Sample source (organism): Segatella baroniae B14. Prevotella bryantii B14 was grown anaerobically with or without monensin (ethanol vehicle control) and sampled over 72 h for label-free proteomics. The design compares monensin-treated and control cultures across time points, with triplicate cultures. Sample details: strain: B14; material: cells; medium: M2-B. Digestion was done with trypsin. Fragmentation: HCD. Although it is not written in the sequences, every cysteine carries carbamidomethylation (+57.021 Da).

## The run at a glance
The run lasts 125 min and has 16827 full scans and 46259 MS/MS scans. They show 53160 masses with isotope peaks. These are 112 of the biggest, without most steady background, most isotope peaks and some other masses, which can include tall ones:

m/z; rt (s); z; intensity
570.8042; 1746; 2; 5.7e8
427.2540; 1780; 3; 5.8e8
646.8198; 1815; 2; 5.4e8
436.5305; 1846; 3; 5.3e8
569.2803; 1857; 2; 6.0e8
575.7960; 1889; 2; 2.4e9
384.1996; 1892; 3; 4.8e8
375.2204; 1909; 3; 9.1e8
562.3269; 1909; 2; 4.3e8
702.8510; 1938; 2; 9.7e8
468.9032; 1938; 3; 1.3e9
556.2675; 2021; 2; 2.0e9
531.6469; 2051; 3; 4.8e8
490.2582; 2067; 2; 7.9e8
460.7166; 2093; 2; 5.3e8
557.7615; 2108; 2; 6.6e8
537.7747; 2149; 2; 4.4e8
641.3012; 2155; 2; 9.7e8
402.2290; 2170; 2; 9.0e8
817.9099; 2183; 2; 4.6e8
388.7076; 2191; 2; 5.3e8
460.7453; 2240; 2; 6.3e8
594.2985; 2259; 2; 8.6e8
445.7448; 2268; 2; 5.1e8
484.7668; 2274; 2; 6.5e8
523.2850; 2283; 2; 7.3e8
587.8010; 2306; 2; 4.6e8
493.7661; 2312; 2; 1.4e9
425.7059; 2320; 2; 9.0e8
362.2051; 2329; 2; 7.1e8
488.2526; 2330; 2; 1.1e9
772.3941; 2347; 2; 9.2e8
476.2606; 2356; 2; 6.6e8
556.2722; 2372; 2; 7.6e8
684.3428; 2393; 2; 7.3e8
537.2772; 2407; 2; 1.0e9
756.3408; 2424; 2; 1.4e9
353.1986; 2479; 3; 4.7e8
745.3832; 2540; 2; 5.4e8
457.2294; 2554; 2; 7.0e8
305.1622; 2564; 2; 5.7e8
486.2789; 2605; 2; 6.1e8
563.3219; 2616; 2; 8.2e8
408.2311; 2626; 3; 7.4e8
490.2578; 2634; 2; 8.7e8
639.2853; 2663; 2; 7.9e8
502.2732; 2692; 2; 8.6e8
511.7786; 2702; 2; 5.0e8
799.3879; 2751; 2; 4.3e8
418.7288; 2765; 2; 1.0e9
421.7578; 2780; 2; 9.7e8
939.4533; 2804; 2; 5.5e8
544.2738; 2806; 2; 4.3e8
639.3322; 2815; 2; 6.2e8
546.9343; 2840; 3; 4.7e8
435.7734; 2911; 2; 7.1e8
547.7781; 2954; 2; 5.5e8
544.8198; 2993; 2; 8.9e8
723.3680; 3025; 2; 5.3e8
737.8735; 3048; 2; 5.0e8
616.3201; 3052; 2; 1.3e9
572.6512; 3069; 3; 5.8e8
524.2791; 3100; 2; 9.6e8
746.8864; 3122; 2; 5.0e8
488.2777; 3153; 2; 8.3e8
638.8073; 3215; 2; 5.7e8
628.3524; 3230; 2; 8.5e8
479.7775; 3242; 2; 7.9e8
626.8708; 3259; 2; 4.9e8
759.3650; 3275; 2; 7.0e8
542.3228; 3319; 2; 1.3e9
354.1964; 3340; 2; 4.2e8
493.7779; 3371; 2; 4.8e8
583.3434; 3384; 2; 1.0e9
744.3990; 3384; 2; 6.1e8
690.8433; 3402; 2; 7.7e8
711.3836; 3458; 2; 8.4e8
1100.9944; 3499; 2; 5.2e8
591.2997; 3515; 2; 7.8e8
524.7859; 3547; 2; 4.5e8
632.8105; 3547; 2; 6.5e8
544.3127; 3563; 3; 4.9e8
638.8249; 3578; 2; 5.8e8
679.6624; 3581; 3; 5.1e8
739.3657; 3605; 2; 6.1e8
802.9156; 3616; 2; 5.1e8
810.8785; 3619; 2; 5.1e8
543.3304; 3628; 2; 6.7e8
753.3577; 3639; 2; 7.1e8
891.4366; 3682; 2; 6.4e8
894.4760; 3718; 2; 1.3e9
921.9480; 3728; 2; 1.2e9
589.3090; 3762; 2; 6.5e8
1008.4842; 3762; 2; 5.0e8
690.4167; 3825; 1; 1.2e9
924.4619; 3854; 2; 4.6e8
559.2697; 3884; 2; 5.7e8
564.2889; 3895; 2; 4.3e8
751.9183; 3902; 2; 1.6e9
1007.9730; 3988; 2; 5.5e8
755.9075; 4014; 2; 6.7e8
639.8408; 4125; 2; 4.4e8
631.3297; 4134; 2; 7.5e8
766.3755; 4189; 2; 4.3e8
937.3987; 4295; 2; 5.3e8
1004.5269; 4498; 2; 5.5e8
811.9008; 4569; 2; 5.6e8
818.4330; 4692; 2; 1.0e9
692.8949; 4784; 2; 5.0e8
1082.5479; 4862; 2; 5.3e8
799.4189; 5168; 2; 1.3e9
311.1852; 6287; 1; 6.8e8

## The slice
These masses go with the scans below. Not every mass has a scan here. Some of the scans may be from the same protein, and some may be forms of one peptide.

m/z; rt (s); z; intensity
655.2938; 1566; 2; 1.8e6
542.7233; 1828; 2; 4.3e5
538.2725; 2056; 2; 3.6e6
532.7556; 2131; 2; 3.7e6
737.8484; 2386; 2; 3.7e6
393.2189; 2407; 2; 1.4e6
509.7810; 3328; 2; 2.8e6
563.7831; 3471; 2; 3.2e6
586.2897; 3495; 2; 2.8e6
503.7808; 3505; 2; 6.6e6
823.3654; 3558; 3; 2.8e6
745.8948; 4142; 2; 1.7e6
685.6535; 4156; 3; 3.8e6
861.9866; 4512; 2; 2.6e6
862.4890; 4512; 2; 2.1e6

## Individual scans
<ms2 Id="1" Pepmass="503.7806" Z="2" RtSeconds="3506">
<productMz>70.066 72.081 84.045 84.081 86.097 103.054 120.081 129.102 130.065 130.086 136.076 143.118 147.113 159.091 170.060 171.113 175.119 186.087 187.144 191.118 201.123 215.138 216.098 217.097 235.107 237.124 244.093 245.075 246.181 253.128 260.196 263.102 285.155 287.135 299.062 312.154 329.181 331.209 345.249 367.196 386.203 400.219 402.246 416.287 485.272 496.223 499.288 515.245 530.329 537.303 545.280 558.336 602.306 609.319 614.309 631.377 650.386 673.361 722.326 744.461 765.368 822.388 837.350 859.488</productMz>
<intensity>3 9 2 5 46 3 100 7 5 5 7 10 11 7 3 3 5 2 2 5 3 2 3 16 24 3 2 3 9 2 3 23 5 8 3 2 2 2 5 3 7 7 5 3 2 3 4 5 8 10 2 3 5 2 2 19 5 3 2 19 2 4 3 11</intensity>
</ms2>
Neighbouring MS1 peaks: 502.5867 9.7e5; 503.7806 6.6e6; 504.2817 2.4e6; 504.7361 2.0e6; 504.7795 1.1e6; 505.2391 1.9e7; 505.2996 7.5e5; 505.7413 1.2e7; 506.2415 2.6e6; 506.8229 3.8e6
Putative peptide: FDLTNAVVK [0.99]
Source protein: Uncharacterized protein (PBR_1497, D8DTR3, Segatella baroniae)
Marked peaks:
imm(F): 120.081
imm(L/I): 86.097
a2: 235.107
b2: 263.102
y7: 744.461
y6: 631.377
y1: 147.113
y8: 859.488
int AV-CO: 143.118
y2: 246.181
imm(V): 72.081
int TNA: 287.135
y5: 530.329
y1-H2O: 129.102
int LTNA: 400.219
int TNAV: 386.203
y1-NH3: 130.086
int NAV: 285.155
imm(K-NH3): 84.081
y3: 345.249
int AV: 171.113
y4: 416.287
int TN: 216.098
int NA: 186.087
int LTN: 329.181
int LT-CO: 187.144
int LT: 215.138
Likely also present: VIHQMIIDGVAGVR, 3+, precursor 503.28. Ions: y1 175.119, y3 331.209, y4 402.246, y6 558.336, b5 609.319, y7 673.361

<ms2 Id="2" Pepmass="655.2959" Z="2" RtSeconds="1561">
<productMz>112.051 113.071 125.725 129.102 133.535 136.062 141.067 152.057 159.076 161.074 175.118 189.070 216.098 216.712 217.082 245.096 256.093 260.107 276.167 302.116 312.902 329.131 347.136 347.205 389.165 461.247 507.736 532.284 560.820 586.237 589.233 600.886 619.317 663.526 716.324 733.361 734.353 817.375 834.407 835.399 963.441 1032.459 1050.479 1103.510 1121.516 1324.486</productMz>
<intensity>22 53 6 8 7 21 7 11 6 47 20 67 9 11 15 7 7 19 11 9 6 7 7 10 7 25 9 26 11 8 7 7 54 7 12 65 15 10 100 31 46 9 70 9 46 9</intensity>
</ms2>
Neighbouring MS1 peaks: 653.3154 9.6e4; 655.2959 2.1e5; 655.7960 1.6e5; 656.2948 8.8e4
Putative peptide: GMASETNSANATR [0.99]
Source protein: Uncharacterized protein (PBR_1497, D8DTR3, Segatella baroniae)
Marked peaks:
y8: 834.407
y10: 1050.479
b2: 189.070
y7: 733.361
y6: 619.317
a2: 161.074
y9: 963.441
y11: 1121.516
y5: 532.284
y4: 461.247
y1: 175.118
b3: 260.107
int SE: 217.082
y7-NH3: 716.324
y2: 276.167
y8-NH3: 817.375
y3: 347.205
y11-H2O: 1103.510
y10-H2O: 1032.459
int TN: 216.098
int AS-H2O: 141.067
b4: 347.136
b4-H2O: 329.131
int ASET: 389.165
int AS: 159.076

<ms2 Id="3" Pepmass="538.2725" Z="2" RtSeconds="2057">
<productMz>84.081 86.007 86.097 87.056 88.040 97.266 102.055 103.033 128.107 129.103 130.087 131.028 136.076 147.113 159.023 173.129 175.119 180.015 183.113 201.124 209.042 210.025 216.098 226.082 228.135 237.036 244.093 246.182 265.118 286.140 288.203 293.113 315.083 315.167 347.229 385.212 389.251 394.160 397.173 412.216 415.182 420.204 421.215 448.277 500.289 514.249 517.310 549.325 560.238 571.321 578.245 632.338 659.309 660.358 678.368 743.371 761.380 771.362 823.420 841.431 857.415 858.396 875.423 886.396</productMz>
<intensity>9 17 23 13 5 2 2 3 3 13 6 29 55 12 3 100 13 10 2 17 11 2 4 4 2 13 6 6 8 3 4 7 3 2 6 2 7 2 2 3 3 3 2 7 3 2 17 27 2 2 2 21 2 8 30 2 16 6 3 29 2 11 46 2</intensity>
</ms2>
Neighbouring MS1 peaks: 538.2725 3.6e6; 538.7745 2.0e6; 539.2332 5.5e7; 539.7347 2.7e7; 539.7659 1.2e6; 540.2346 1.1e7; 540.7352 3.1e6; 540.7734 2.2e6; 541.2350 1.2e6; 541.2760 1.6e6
Putative peptide: SLNEDQTIR [0.99]
Source protein: Uncharacterized protein (PBR_1497, D8DTR3, Segatella baroniae)
Marked peaks:
a2: 173.129
y7: 875.423
imm(L/I): 86.097
y5: 632.338
y4: 517.310
b2: 201.124
y6: 761.380
y1: 175.119
imm(N): 87.056
y7-NH3: 858.396
y3: 389.251
int NE: 244.093
imm(D): 88.040
int NE-CO: 216.098
y2: 288.203
int NE-H2O: 226.082
b3: 315.167
y6-H2O: 743.371
imm(E): 102.055
int LN: 228.135
y7-H2O: 857.415
b2-H2O: 183.113

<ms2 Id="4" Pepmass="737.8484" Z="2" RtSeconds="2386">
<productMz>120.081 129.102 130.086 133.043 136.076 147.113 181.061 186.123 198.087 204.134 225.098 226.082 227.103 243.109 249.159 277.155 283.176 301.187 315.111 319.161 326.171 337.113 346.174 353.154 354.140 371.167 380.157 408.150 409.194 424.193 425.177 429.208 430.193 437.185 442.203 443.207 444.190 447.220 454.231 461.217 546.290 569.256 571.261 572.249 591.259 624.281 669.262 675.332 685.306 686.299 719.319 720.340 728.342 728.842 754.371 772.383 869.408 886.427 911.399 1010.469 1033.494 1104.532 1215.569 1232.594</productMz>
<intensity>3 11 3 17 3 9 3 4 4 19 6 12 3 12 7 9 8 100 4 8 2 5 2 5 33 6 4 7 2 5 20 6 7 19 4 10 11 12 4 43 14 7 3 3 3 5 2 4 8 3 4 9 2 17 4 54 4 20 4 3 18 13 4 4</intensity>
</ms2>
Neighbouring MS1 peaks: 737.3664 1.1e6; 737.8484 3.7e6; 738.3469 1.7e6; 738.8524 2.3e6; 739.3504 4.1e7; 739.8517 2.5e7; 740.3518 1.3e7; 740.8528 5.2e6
Putative peptide: QNQAFNPEVQDGK [0.99]
Source protein: Uncharacterized protein (PBR_1497, D8DTR3, Segatella baroniae)
Marked peaks:
y7: 772.383
int NQAF: 461.217
b3-NH3: 354.140
y8: 886.427
b4-NH3: 425.177
y2: 204.134
y9: 1033.494
parent-H2O++: 728.842
y5: 546.290
y10: 1104.532
b2-NH3: 226.082
y4: 447.220
b2: 243.109
y1-H2O: 129.102
y1: 147.113
y3: 319.161
b6-H2O: 685.306
int PEVQD: 569.256
y4-NH3: 430.193
b3: 371.167
y4-H2O: 429.208
b2-H2O: 225.098
b4-H2O: 424.193
b3-H2O: 353.154
y7-H2O: 754.371
y6: 675.332
b8-H2O: 911.399
y2-H2O: 186.123
int PEVQ: 454.231
y11-NH3: 1215.569
b4: 442.203
y11: 1232.594
b5-H2O: 571.261
y1-NH3: 130.086
b5-NH3: 572.249
int PE: 227.103
b9-H2O: 1010.469
imm(F): 120.081
int PEV: 326.171

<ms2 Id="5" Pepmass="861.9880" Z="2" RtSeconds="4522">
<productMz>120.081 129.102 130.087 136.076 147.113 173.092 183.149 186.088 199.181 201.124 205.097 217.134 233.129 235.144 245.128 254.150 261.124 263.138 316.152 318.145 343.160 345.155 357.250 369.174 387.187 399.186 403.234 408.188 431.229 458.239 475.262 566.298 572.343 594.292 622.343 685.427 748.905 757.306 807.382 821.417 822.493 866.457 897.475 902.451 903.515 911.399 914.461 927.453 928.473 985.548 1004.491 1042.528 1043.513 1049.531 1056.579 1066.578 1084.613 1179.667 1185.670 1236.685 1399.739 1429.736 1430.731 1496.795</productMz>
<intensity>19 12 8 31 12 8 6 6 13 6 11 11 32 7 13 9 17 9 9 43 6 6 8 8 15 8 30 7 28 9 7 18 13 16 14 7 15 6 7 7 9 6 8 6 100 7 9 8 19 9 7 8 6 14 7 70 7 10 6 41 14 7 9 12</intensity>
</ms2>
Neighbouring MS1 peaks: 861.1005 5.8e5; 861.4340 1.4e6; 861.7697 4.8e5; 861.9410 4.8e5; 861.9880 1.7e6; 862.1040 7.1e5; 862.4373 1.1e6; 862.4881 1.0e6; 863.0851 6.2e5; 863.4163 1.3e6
Putative peptide: LLPYGIYPAITSSSIK [0.99]
Source protein: Glycoside hydrolase, family 28 (PBR_0128, D8DXU3, Segatella baroniae)
Marked peaks:
y9: 903.515
y10: 1066.578
int PYG: 318.145
y12: 1236.685
imm(Y): 136.076
int LPYG: 431.229
int PYGIY: 594.292
y14++: 748.905
y13: 1399.739
y6: 622.343
a2: 199.181
y1: 147.113
y14: 1496.795
y1-H2O: 129.102
y11: 1179.667
y1-NH3: 130.087

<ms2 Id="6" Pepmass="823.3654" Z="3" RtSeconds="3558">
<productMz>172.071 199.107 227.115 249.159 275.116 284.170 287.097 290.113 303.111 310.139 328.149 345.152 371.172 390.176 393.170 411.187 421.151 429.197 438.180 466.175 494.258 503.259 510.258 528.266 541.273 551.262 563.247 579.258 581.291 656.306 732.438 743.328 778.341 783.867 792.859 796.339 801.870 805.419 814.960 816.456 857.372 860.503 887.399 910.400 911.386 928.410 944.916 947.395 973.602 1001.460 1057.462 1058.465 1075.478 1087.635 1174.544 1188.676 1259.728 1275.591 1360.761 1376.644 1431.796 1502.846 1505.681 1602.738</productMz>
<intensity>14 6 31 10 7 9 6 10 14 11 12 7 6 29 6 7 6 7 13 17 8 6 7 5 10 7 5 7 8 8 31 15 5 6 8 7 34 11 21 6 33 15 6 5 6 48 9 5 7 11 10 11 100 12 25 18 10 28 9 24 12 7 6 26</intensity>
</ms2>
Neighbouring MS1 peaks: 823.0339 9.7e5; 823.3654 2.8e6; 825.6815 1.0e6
Putative peptide: GGGMYIDGNPETTVFANSDEQHK selected as M+1 [0.99]
Source protein: Uncharacterized protein (PBR_1497, D8DTR3, Segatella baroniae)
Marked peaks:
y9: 1075.478
y8: 928.410
y14++: 801.870
y7: 857.372
y11: 1275.591
y14: 1602.738
y10: 1174.544
y12: 1376.644
b5: 466.175
y6: 743.328
b3: 172.071
b4: 303.111
a5: 438.180
int PET: 328.149
y9-H2O 13C: 1058.465
int PET-H2O: 310.139
y18++: 1001.460
y4: 541.273
y9-H2O: 1057.462
y17++: 944.916
y2: 284.170
y14-H2O++: 792.859
y5: 656.306
b6: 579.258
a6: 551.262
int PETT: 429.197
a4: 275.116
y8-NH3: 911.386
y16++: 887.399
int DGN: 287.097
y13: 1505.681
y8-H2O: 910.400
int PETTV: 528.266

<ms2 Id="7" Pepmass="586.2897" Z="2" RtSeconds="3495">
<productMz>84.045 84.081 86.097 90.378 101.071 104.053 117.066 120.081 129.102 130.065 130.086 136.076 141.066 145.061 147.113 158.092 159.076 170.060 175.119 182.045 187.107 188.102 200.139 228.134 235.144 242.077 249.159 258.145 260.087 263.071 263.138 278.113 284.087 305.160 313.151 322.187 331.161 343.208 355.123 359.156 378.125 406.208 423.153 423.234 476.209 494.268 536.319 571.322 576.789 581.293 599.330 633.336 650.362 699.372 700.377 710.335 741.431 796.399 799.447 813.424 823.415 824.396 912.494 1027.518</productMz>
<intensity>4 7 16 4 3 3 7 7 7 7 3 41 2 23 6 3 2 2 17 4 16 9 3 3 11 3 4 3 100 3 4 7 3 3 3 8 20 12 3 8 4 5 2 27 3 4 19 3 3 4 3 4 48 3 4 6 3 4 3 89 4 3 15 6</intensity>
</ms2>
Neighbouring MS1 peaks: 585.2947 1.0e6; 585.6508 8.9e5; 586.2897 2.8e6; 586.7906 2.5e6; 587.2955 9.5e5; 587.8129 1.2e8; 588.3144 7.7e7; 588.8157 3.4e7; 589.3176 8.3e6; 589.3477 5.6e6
Putative peptide: SGDVYNITFR [0.99]
Source protein: Glycoside hydrolase, family 28 (PBR_0128, D8DXU3, Segatella baroniae)
Marked peaks:
b3: 260.087
y6: 813.424
y5: 650.362
imm(Y): 136.076
y3: 423.234
b2: 145.061
a4: 331.161
y4: 536.319
y1: 175.119
imm(L/I): 86.097
y7: 912.494
int VY-CO: 235.144
y2: 322.187
b4: 359.156
a2: 117.066
imm(F): 120.081
int YN: 278.113
y8: 1027.518
y3-NH3: 406.208
y5-NH3: 633.336
y6-NH3: 796.399
int VY: 263.138
y2-NH3: 305.160
int NI: 228.134
y1-NH3: 158.092
b3-H2O: 242.077
int NI-CO: 200.139

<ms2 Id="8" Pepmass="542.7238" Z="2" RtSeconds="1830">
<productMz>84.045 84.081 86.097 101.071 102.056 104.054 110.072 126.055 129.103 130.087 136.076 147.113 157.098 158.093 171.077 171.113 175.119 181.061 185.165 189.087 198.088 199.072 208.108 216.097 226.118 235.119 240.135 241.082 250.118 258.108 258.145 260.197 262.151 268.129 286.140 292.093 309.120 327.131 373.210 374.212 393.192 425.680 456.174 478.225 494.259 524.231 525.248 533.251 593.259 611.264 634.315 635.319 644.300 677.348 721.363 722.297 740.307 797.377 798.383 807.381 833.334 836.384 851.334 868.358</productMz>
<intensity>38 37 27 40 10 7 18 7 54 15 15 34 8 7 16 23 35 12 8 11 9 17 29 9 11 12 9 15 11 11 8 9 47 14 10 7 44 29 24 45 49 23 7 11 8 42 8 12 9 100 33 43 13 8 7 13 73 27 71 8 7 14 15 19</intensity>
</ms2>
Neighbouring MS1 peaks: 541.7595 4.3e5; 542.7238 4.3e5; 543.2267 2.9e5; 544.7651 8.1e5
Putative peptide: ESQESMMSR [0.99]
Source protein: Uncharacterized protein (PBR_1497, D8DTR3, Segatella baroniae)
Marked peaks:
y5: 611.264
y6: 740.307
y3: 393.192
y2: 262.151
y4: 524.231
imm(Q): 101.071
imm(E-H2O): 84.045
y1: 175.119
b3-H2O: 327.131
y7-H2O++: 425.680
y7: 868.358
b2-H2O: 199.072
y7-NH3: 851.334
y6-H2O: 722.297
a2: 189.087
a1: 102.056
y5-H2O: 593.259
b4-H2O: 456.174
y1-NH3: 158.093
imm(M): 104.054

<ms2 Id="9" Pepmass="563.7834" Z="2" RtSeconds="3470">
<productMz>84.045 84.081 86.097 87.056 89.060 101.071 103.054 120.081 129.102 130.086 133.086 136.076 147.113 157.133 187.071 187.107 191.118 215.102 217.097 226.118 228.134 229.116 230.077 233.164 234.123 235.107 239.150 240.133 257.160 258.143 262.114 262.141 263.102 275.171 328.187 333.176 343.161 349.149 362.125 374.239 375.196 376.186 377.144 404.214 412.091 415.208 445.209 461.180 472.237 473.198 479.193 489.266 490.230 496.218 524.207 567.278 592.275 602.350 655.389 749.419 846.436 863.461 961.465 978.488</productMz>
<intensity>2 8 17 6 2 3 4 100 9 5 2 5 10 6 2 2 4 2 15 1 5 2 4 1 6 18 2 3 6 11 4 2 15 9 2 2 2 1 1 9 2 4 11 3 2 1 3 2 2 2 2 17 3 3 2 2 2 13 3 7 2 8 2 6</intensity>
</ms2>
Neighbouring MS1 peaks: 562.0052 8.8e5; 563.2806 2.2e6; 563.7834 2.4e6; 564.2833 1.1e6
Putative peptide: FDNFIDVQK selected as M+1 [0.99]
Source protein: Glycoside hydrolase, family 28 (PBR_0128, D8DXU3, Segatella baroniae)
Marked peaks:
imm(F): 120.081
a2: 235.107
y4: 489.266
imm(L/I): 86.097
b2: 263.102
y5: 602.350
b3: 377.144
y2-NH3: 258.143
y1: 147.113
y2: 275.171
y3: 374.239
y1-H2O: 129.102
imm(K-NH3): 84.081
y7: 863.461
y6: 749.419
imm(N): 87.056
y2-H2O: 257.160
y8: 978.488
y1-NH3: 130.086
int VQ: 228.134
int DN: 230.077
int FID: 376.186
imm(Q): 101.071
int DNFI: 490.230
a4: 496.218
int DV-CO: 187.107
imm(Q-NH3): 84.045
int DV: 215.102
y7-NH3: 846.436
y8-NH3: 961.465
y4-NH3: 472.237
int IDV: 328.187
int DVQ: 343.161
int ID: 229.116
b4: 524.207
a3: 349.149

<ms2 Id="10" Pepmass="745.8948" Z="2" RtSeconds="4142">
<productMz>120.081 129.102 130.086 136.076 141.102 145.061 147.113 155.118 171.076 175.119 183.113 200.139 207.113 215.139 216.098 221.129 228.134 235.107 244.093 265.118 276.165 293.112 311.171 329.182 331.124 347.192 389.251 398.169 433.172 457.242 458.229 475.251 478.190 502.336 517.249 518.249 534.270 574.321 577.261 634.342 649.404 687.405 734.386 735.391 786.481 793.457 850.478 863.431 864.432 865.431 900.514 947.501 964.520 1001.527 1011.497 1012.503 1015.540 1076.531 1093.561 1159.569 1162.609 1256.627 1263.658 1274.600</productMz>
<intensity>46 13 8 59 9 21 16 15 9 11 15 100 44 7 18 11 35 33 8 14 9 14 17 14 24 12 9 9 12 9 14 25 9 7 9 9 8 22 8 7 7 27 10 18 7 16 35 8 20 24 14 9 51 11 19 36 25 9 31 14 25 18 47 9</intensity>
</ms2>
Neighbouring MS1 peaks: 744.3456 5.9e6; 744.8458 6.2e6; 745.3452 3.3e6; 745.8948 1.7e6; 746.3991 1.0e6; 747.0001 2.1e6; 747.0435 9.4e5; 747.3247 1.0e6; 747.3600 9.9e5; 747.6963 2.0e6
Putative peptide: NITFDNVLVQAEK [0.99]
Source protein: Glycoside hydrolase, family 28 (PBR_0128, D8DXU3, Segatella baroniae)
Marked peaks:
a2: 200.139
y11: 1263.658
imm(F): 120.081
b2: 228.134
y6: 687.405
y9: 1015.540
y10: 1162.609
y4: 475.251
y5: 574.321
b3-H2O: 311.171
y1: 147.113
b3: 329.182
y8: 900.514
y4-NH3: 458.229
y1-H2O: 129.102
y3: 347.192
y4-H2O: 457.242
int TFDN: 478.190
y1-NH3: 130.086
Likely also present: SFYENGGSFLLTR, 2+, precursor 745.87. Ions: y1 175.119, b2 235.107, y2 276.165, y3 389.251, b3 398.169, y4 502.336, y5 649.404, y7 793.457, y8 850.478, y9 964.520, y10 1093.561, y11 1256.627

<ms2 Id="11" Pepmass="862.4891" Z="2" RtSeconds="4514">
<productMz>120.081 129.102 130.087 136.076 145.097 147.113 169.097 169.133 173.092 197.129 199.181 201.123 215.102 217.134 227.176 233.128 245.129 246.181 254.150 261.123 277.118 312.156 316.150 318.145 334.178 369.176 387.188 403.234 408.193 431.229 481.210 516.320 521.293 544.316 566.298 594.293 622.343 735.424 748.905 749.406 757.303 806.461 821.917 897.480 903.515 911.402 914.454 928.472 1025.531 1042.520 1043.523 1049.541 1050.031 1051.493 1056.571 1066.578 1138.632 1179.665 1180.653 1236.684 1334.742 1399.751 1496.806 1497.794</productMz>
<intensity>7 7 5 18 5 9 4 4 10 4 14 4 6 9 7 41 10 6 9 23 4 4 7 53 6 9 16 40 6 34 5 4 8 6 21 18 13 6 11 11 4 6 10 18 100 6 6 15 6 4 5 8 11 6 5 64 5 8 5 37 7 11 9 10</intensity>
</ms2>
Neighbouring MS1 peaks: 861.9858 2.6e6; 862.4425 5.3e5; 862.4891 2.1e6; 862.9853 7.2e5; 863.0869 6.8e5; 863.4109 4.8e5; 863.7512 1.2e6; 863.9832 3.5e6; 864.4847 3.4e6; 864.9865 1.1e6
Putative peptide: LLPYGIYPAITSSSIK selected as M+1 [0.99]
Source protein: Glycoside hydrolase, family 28 (PBR_0128, D8DXU3, Segatella baroniae)
Marked peaks:
y9: 903.515
y10: 1066.578
int PYG: 318.145
y12: 1236.684
int LPYG: 431.229
int PYGIY: 594.293
imm(Y): 136.076
a2: 199.181
y6: 622.343
y14++ 13C: 749.406
y13: 1399.751
y14++: 748.905
y14: 1496.806
y1: 147.113
y11: 1179.665
y5: 521.293
y1-H2O: 129.102
b2: 227.176
b5: 544.316
y7: 735.424
y8: 806.461
int YGI: 334.178
y1-NH3: 130.087
a5: 516.320

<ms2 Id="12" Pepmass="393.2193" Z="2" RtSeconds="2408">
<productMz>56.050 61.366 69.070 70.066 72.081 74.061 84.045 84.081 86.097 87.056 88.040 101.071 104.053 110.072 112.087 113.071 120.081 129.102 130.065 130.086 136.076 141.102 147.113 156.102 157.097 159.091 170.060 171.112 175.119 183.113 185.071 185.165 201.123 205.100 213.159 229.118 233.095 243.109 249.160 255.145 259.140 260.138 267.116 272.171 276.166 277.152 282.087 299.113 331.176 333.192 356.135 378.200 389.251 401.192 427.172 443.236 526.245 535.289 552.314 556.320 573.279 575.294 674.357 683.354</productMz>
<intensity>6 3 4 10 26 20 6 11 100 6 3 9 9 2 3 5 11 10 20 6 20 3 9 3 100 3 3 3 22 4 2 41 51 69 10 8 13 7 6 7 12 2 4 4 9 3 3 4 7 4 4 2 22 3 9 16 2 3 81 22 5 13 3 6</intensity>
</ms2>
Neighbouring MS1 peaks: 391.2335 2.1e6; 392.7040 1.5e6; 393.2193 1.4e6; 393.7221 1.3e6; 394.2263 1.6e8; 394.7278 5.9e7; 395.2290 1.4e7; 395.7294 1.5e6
Putative peptide: DILGNPR selected as M+1 [0.50]
Source protein: Uncharacterized protein (PBR_1497, D8DTR3, Segatella baroniae), if the peptide is right
Marked peaks:
imm(L/I): 86.097
a2: 201.123
y5: 556.320
y1: 175.119
y4: 443.236
imm(P): 70.066
b2: 229.118
y2-NH3: 255.145
imm(N): 87.056
y2: 272.171
imm(R-NH3): 112.087
a1: 88.040

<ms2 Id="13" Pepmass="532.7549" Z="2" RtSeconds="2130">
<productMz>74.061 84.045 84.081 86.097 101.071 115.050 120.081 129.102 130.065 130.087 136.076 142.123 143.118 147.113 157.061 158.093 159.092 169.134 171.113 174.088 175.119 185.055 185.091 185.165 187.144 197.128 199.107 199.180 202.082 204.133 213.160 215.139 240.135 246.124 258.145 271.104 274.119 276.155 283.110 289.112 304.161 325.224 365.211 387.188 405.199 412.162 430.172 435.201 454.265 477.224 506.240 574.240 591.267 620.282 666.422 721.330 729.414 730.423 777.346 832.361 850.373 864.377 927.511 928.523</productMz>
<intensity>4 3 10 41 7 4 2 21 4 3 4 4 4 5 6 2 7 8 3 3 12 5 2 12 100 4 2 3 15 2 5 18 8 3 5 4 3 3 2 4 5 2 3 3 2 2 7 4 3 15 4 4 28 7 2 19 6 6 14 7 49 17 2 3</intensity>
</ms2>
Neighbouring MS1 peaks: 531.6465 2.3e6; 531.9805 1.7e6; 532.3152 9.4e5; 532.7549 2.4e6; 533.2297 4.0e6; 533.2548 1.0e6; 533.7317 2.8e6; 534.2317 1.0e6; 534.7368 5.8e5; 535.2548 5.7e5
Putative peptide: TIETNAMER [0.99]
Source protein: Uncharacterized protein (PBR_1497, D8DTR3, Segatella baroniae)
Marked peaks:
a2: 187.144
y7: 850.373
imm(L/I): 86.097
y6: 721.330
b2: 215.139
y1: 175.119
y7-H2O: 832.361
y5: 620.282
y2: 304.161
y4: 506.240
y3: 435.201
a1: 74.061
b2-H2O: 197.128
imm(E-H2O): 84.045
y1-NH3: 158.093
Likely also present: IVEKPVPTPVKEEK, 3+, precursor 531.65. Ions: y1 147.113, b2 213.160, y2 276.155, y3 405.199, b6 666.422, y6 729.414, y8 927.511

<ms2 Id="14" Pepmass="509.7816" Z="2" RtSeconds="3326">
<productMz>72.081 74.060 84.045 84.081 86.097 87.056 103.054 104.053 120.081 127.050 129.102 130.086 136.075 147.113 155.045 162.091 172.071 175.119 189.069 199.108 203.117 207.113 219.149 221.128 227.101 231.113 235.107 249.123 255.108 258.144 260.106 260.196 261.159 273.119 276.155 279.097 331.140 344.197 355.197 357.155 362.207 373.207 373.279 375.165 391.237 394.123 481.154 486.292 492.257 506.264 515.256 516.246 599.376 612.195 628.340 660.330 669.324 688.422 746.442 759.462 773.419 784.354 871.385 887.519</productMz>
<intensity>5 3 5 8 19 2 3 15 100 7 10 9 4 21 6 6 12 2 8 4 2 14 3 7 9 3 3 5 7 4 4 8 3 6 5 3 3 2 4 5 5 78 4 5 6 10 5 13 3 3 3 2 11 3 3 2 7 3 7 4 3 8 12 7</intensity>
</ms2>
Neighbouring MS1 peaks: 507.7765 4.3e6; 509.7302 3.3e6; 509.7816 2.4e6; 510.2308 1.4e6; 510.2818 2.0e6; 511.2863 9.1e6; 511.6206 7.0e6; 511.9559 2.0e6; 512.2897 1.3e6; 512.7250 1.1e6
Putative peptide: GNTFLIPEK [0.99]
Source protein: Uncharacterized protein (PBR_1497, D8DTR3, Segatella baroniae)
Marked peaks:
imm(F): 120.081
y3: 373.207
y1: 147.113
imm(L/I): 86.097
y4: 486.292
b2: 172.071
y5: 599.376
y1-H2O: 129.102
int PE: 227.101
y1-NH3: 130.086
imm(K-NH3): 84.081
y6: 746.442
int TF-CO: 221.128
b3-H2O: 255.108
b2-NH3: 155.045
b3: 273.119
y2: 276.155
imm(E-H2O): 84.045
int TF: 249.123
int TFL: 362.207
int PE-CO: 199.108
y3-H2O: 355.197
y2-H2O: 258.144
int FL: 261.159
imm(T): 74.060
int TF-H2O: 231.113
b6-H2O: 628.340
b5-H2O: 515.256
b5-NH3: 516.246
int TFL-H2O: 344.197
imm(N): 87.056
Likely also present: FSDYDMLK, 2+, precursor 509.73. Ions: b2 235.107, y2 260.196, y3 391.237, y4 506.264, y5 669.324, y6 784.354, y7 871.385

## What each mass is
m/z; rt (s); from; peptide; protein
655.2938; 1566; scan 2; GMASETNSANATR; Uncharacterized protein (D8DTR3)
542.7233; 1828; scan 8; ESQESMMSR; Uncharacterized protein (D8DTR3)
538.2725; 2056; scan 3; SLNEDQTIR; Uncharacterized protein (D8DTR3)
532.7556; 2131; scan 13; TIETNAMER; Uncharacterized protein (D8DTR3)
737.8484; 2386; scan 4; QNQAFNPEVQDGK; Uncharacterized protein (D8DTR3)
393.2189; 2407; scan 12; DILGNPR selected as M+1 (uncertain); Uncharacterized protein (D8DTR3), if the peptide is right
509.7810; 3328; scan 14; GNTFLIPEK; Uncharacterized protein (D8DTR3)
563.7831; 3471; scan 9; FDNFIDVQK selected as M+1; Glycoside hydrolase, family 28 (D8DXU3)
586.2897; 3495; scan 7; SGDVYNITFR; Glycoside hydrolase, family 28 (D8DXU3)
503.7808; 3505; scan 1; FDLTNAVVK; Uncharacterized protein (D8DTR3)
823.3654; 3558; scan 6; GGGMYIDGNPETTVFANSDEQHK selected as M+1; Uncharacterized protein (D8DTR3)
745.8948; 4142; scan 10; NITFDNVLVQAEK; Glycoside hydrolase, family 28 (D8DXU3)
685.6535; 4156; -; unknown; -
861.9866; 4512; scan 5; LLPYGIYPAITSSSIK; Glycoside hydrolase, family 28 (D8DXU3)
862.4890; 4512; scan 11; LLPYGIYPAITSSSIK selected as M+1; Glycoside hydrolase, family 28 (D8DXU3)

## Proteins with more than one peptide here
- Scans 1, 2, 3, 4, 6, 8, 13 and 14: 8 peptides of Uncharacterized protein (PBR_1497, D8DTR3, Segatella baroniae). These scans cover residues 2122-2130, 2252-2260, 2291-2313, 2317-2325, 3186-3198, 3288-3300, 3676-3684 and 3728-3736 of its 4092 residues. Scan 12 may belong here too.
- Scans 5, 7, 9, 10 and 11: 4 peptides of Glycoside hydrolase, family 28 (PBR_0128, D8DXU3, Segatella baroniae). These scans cover residues 120-144, 322-331 and 408-420 of its 516 residues.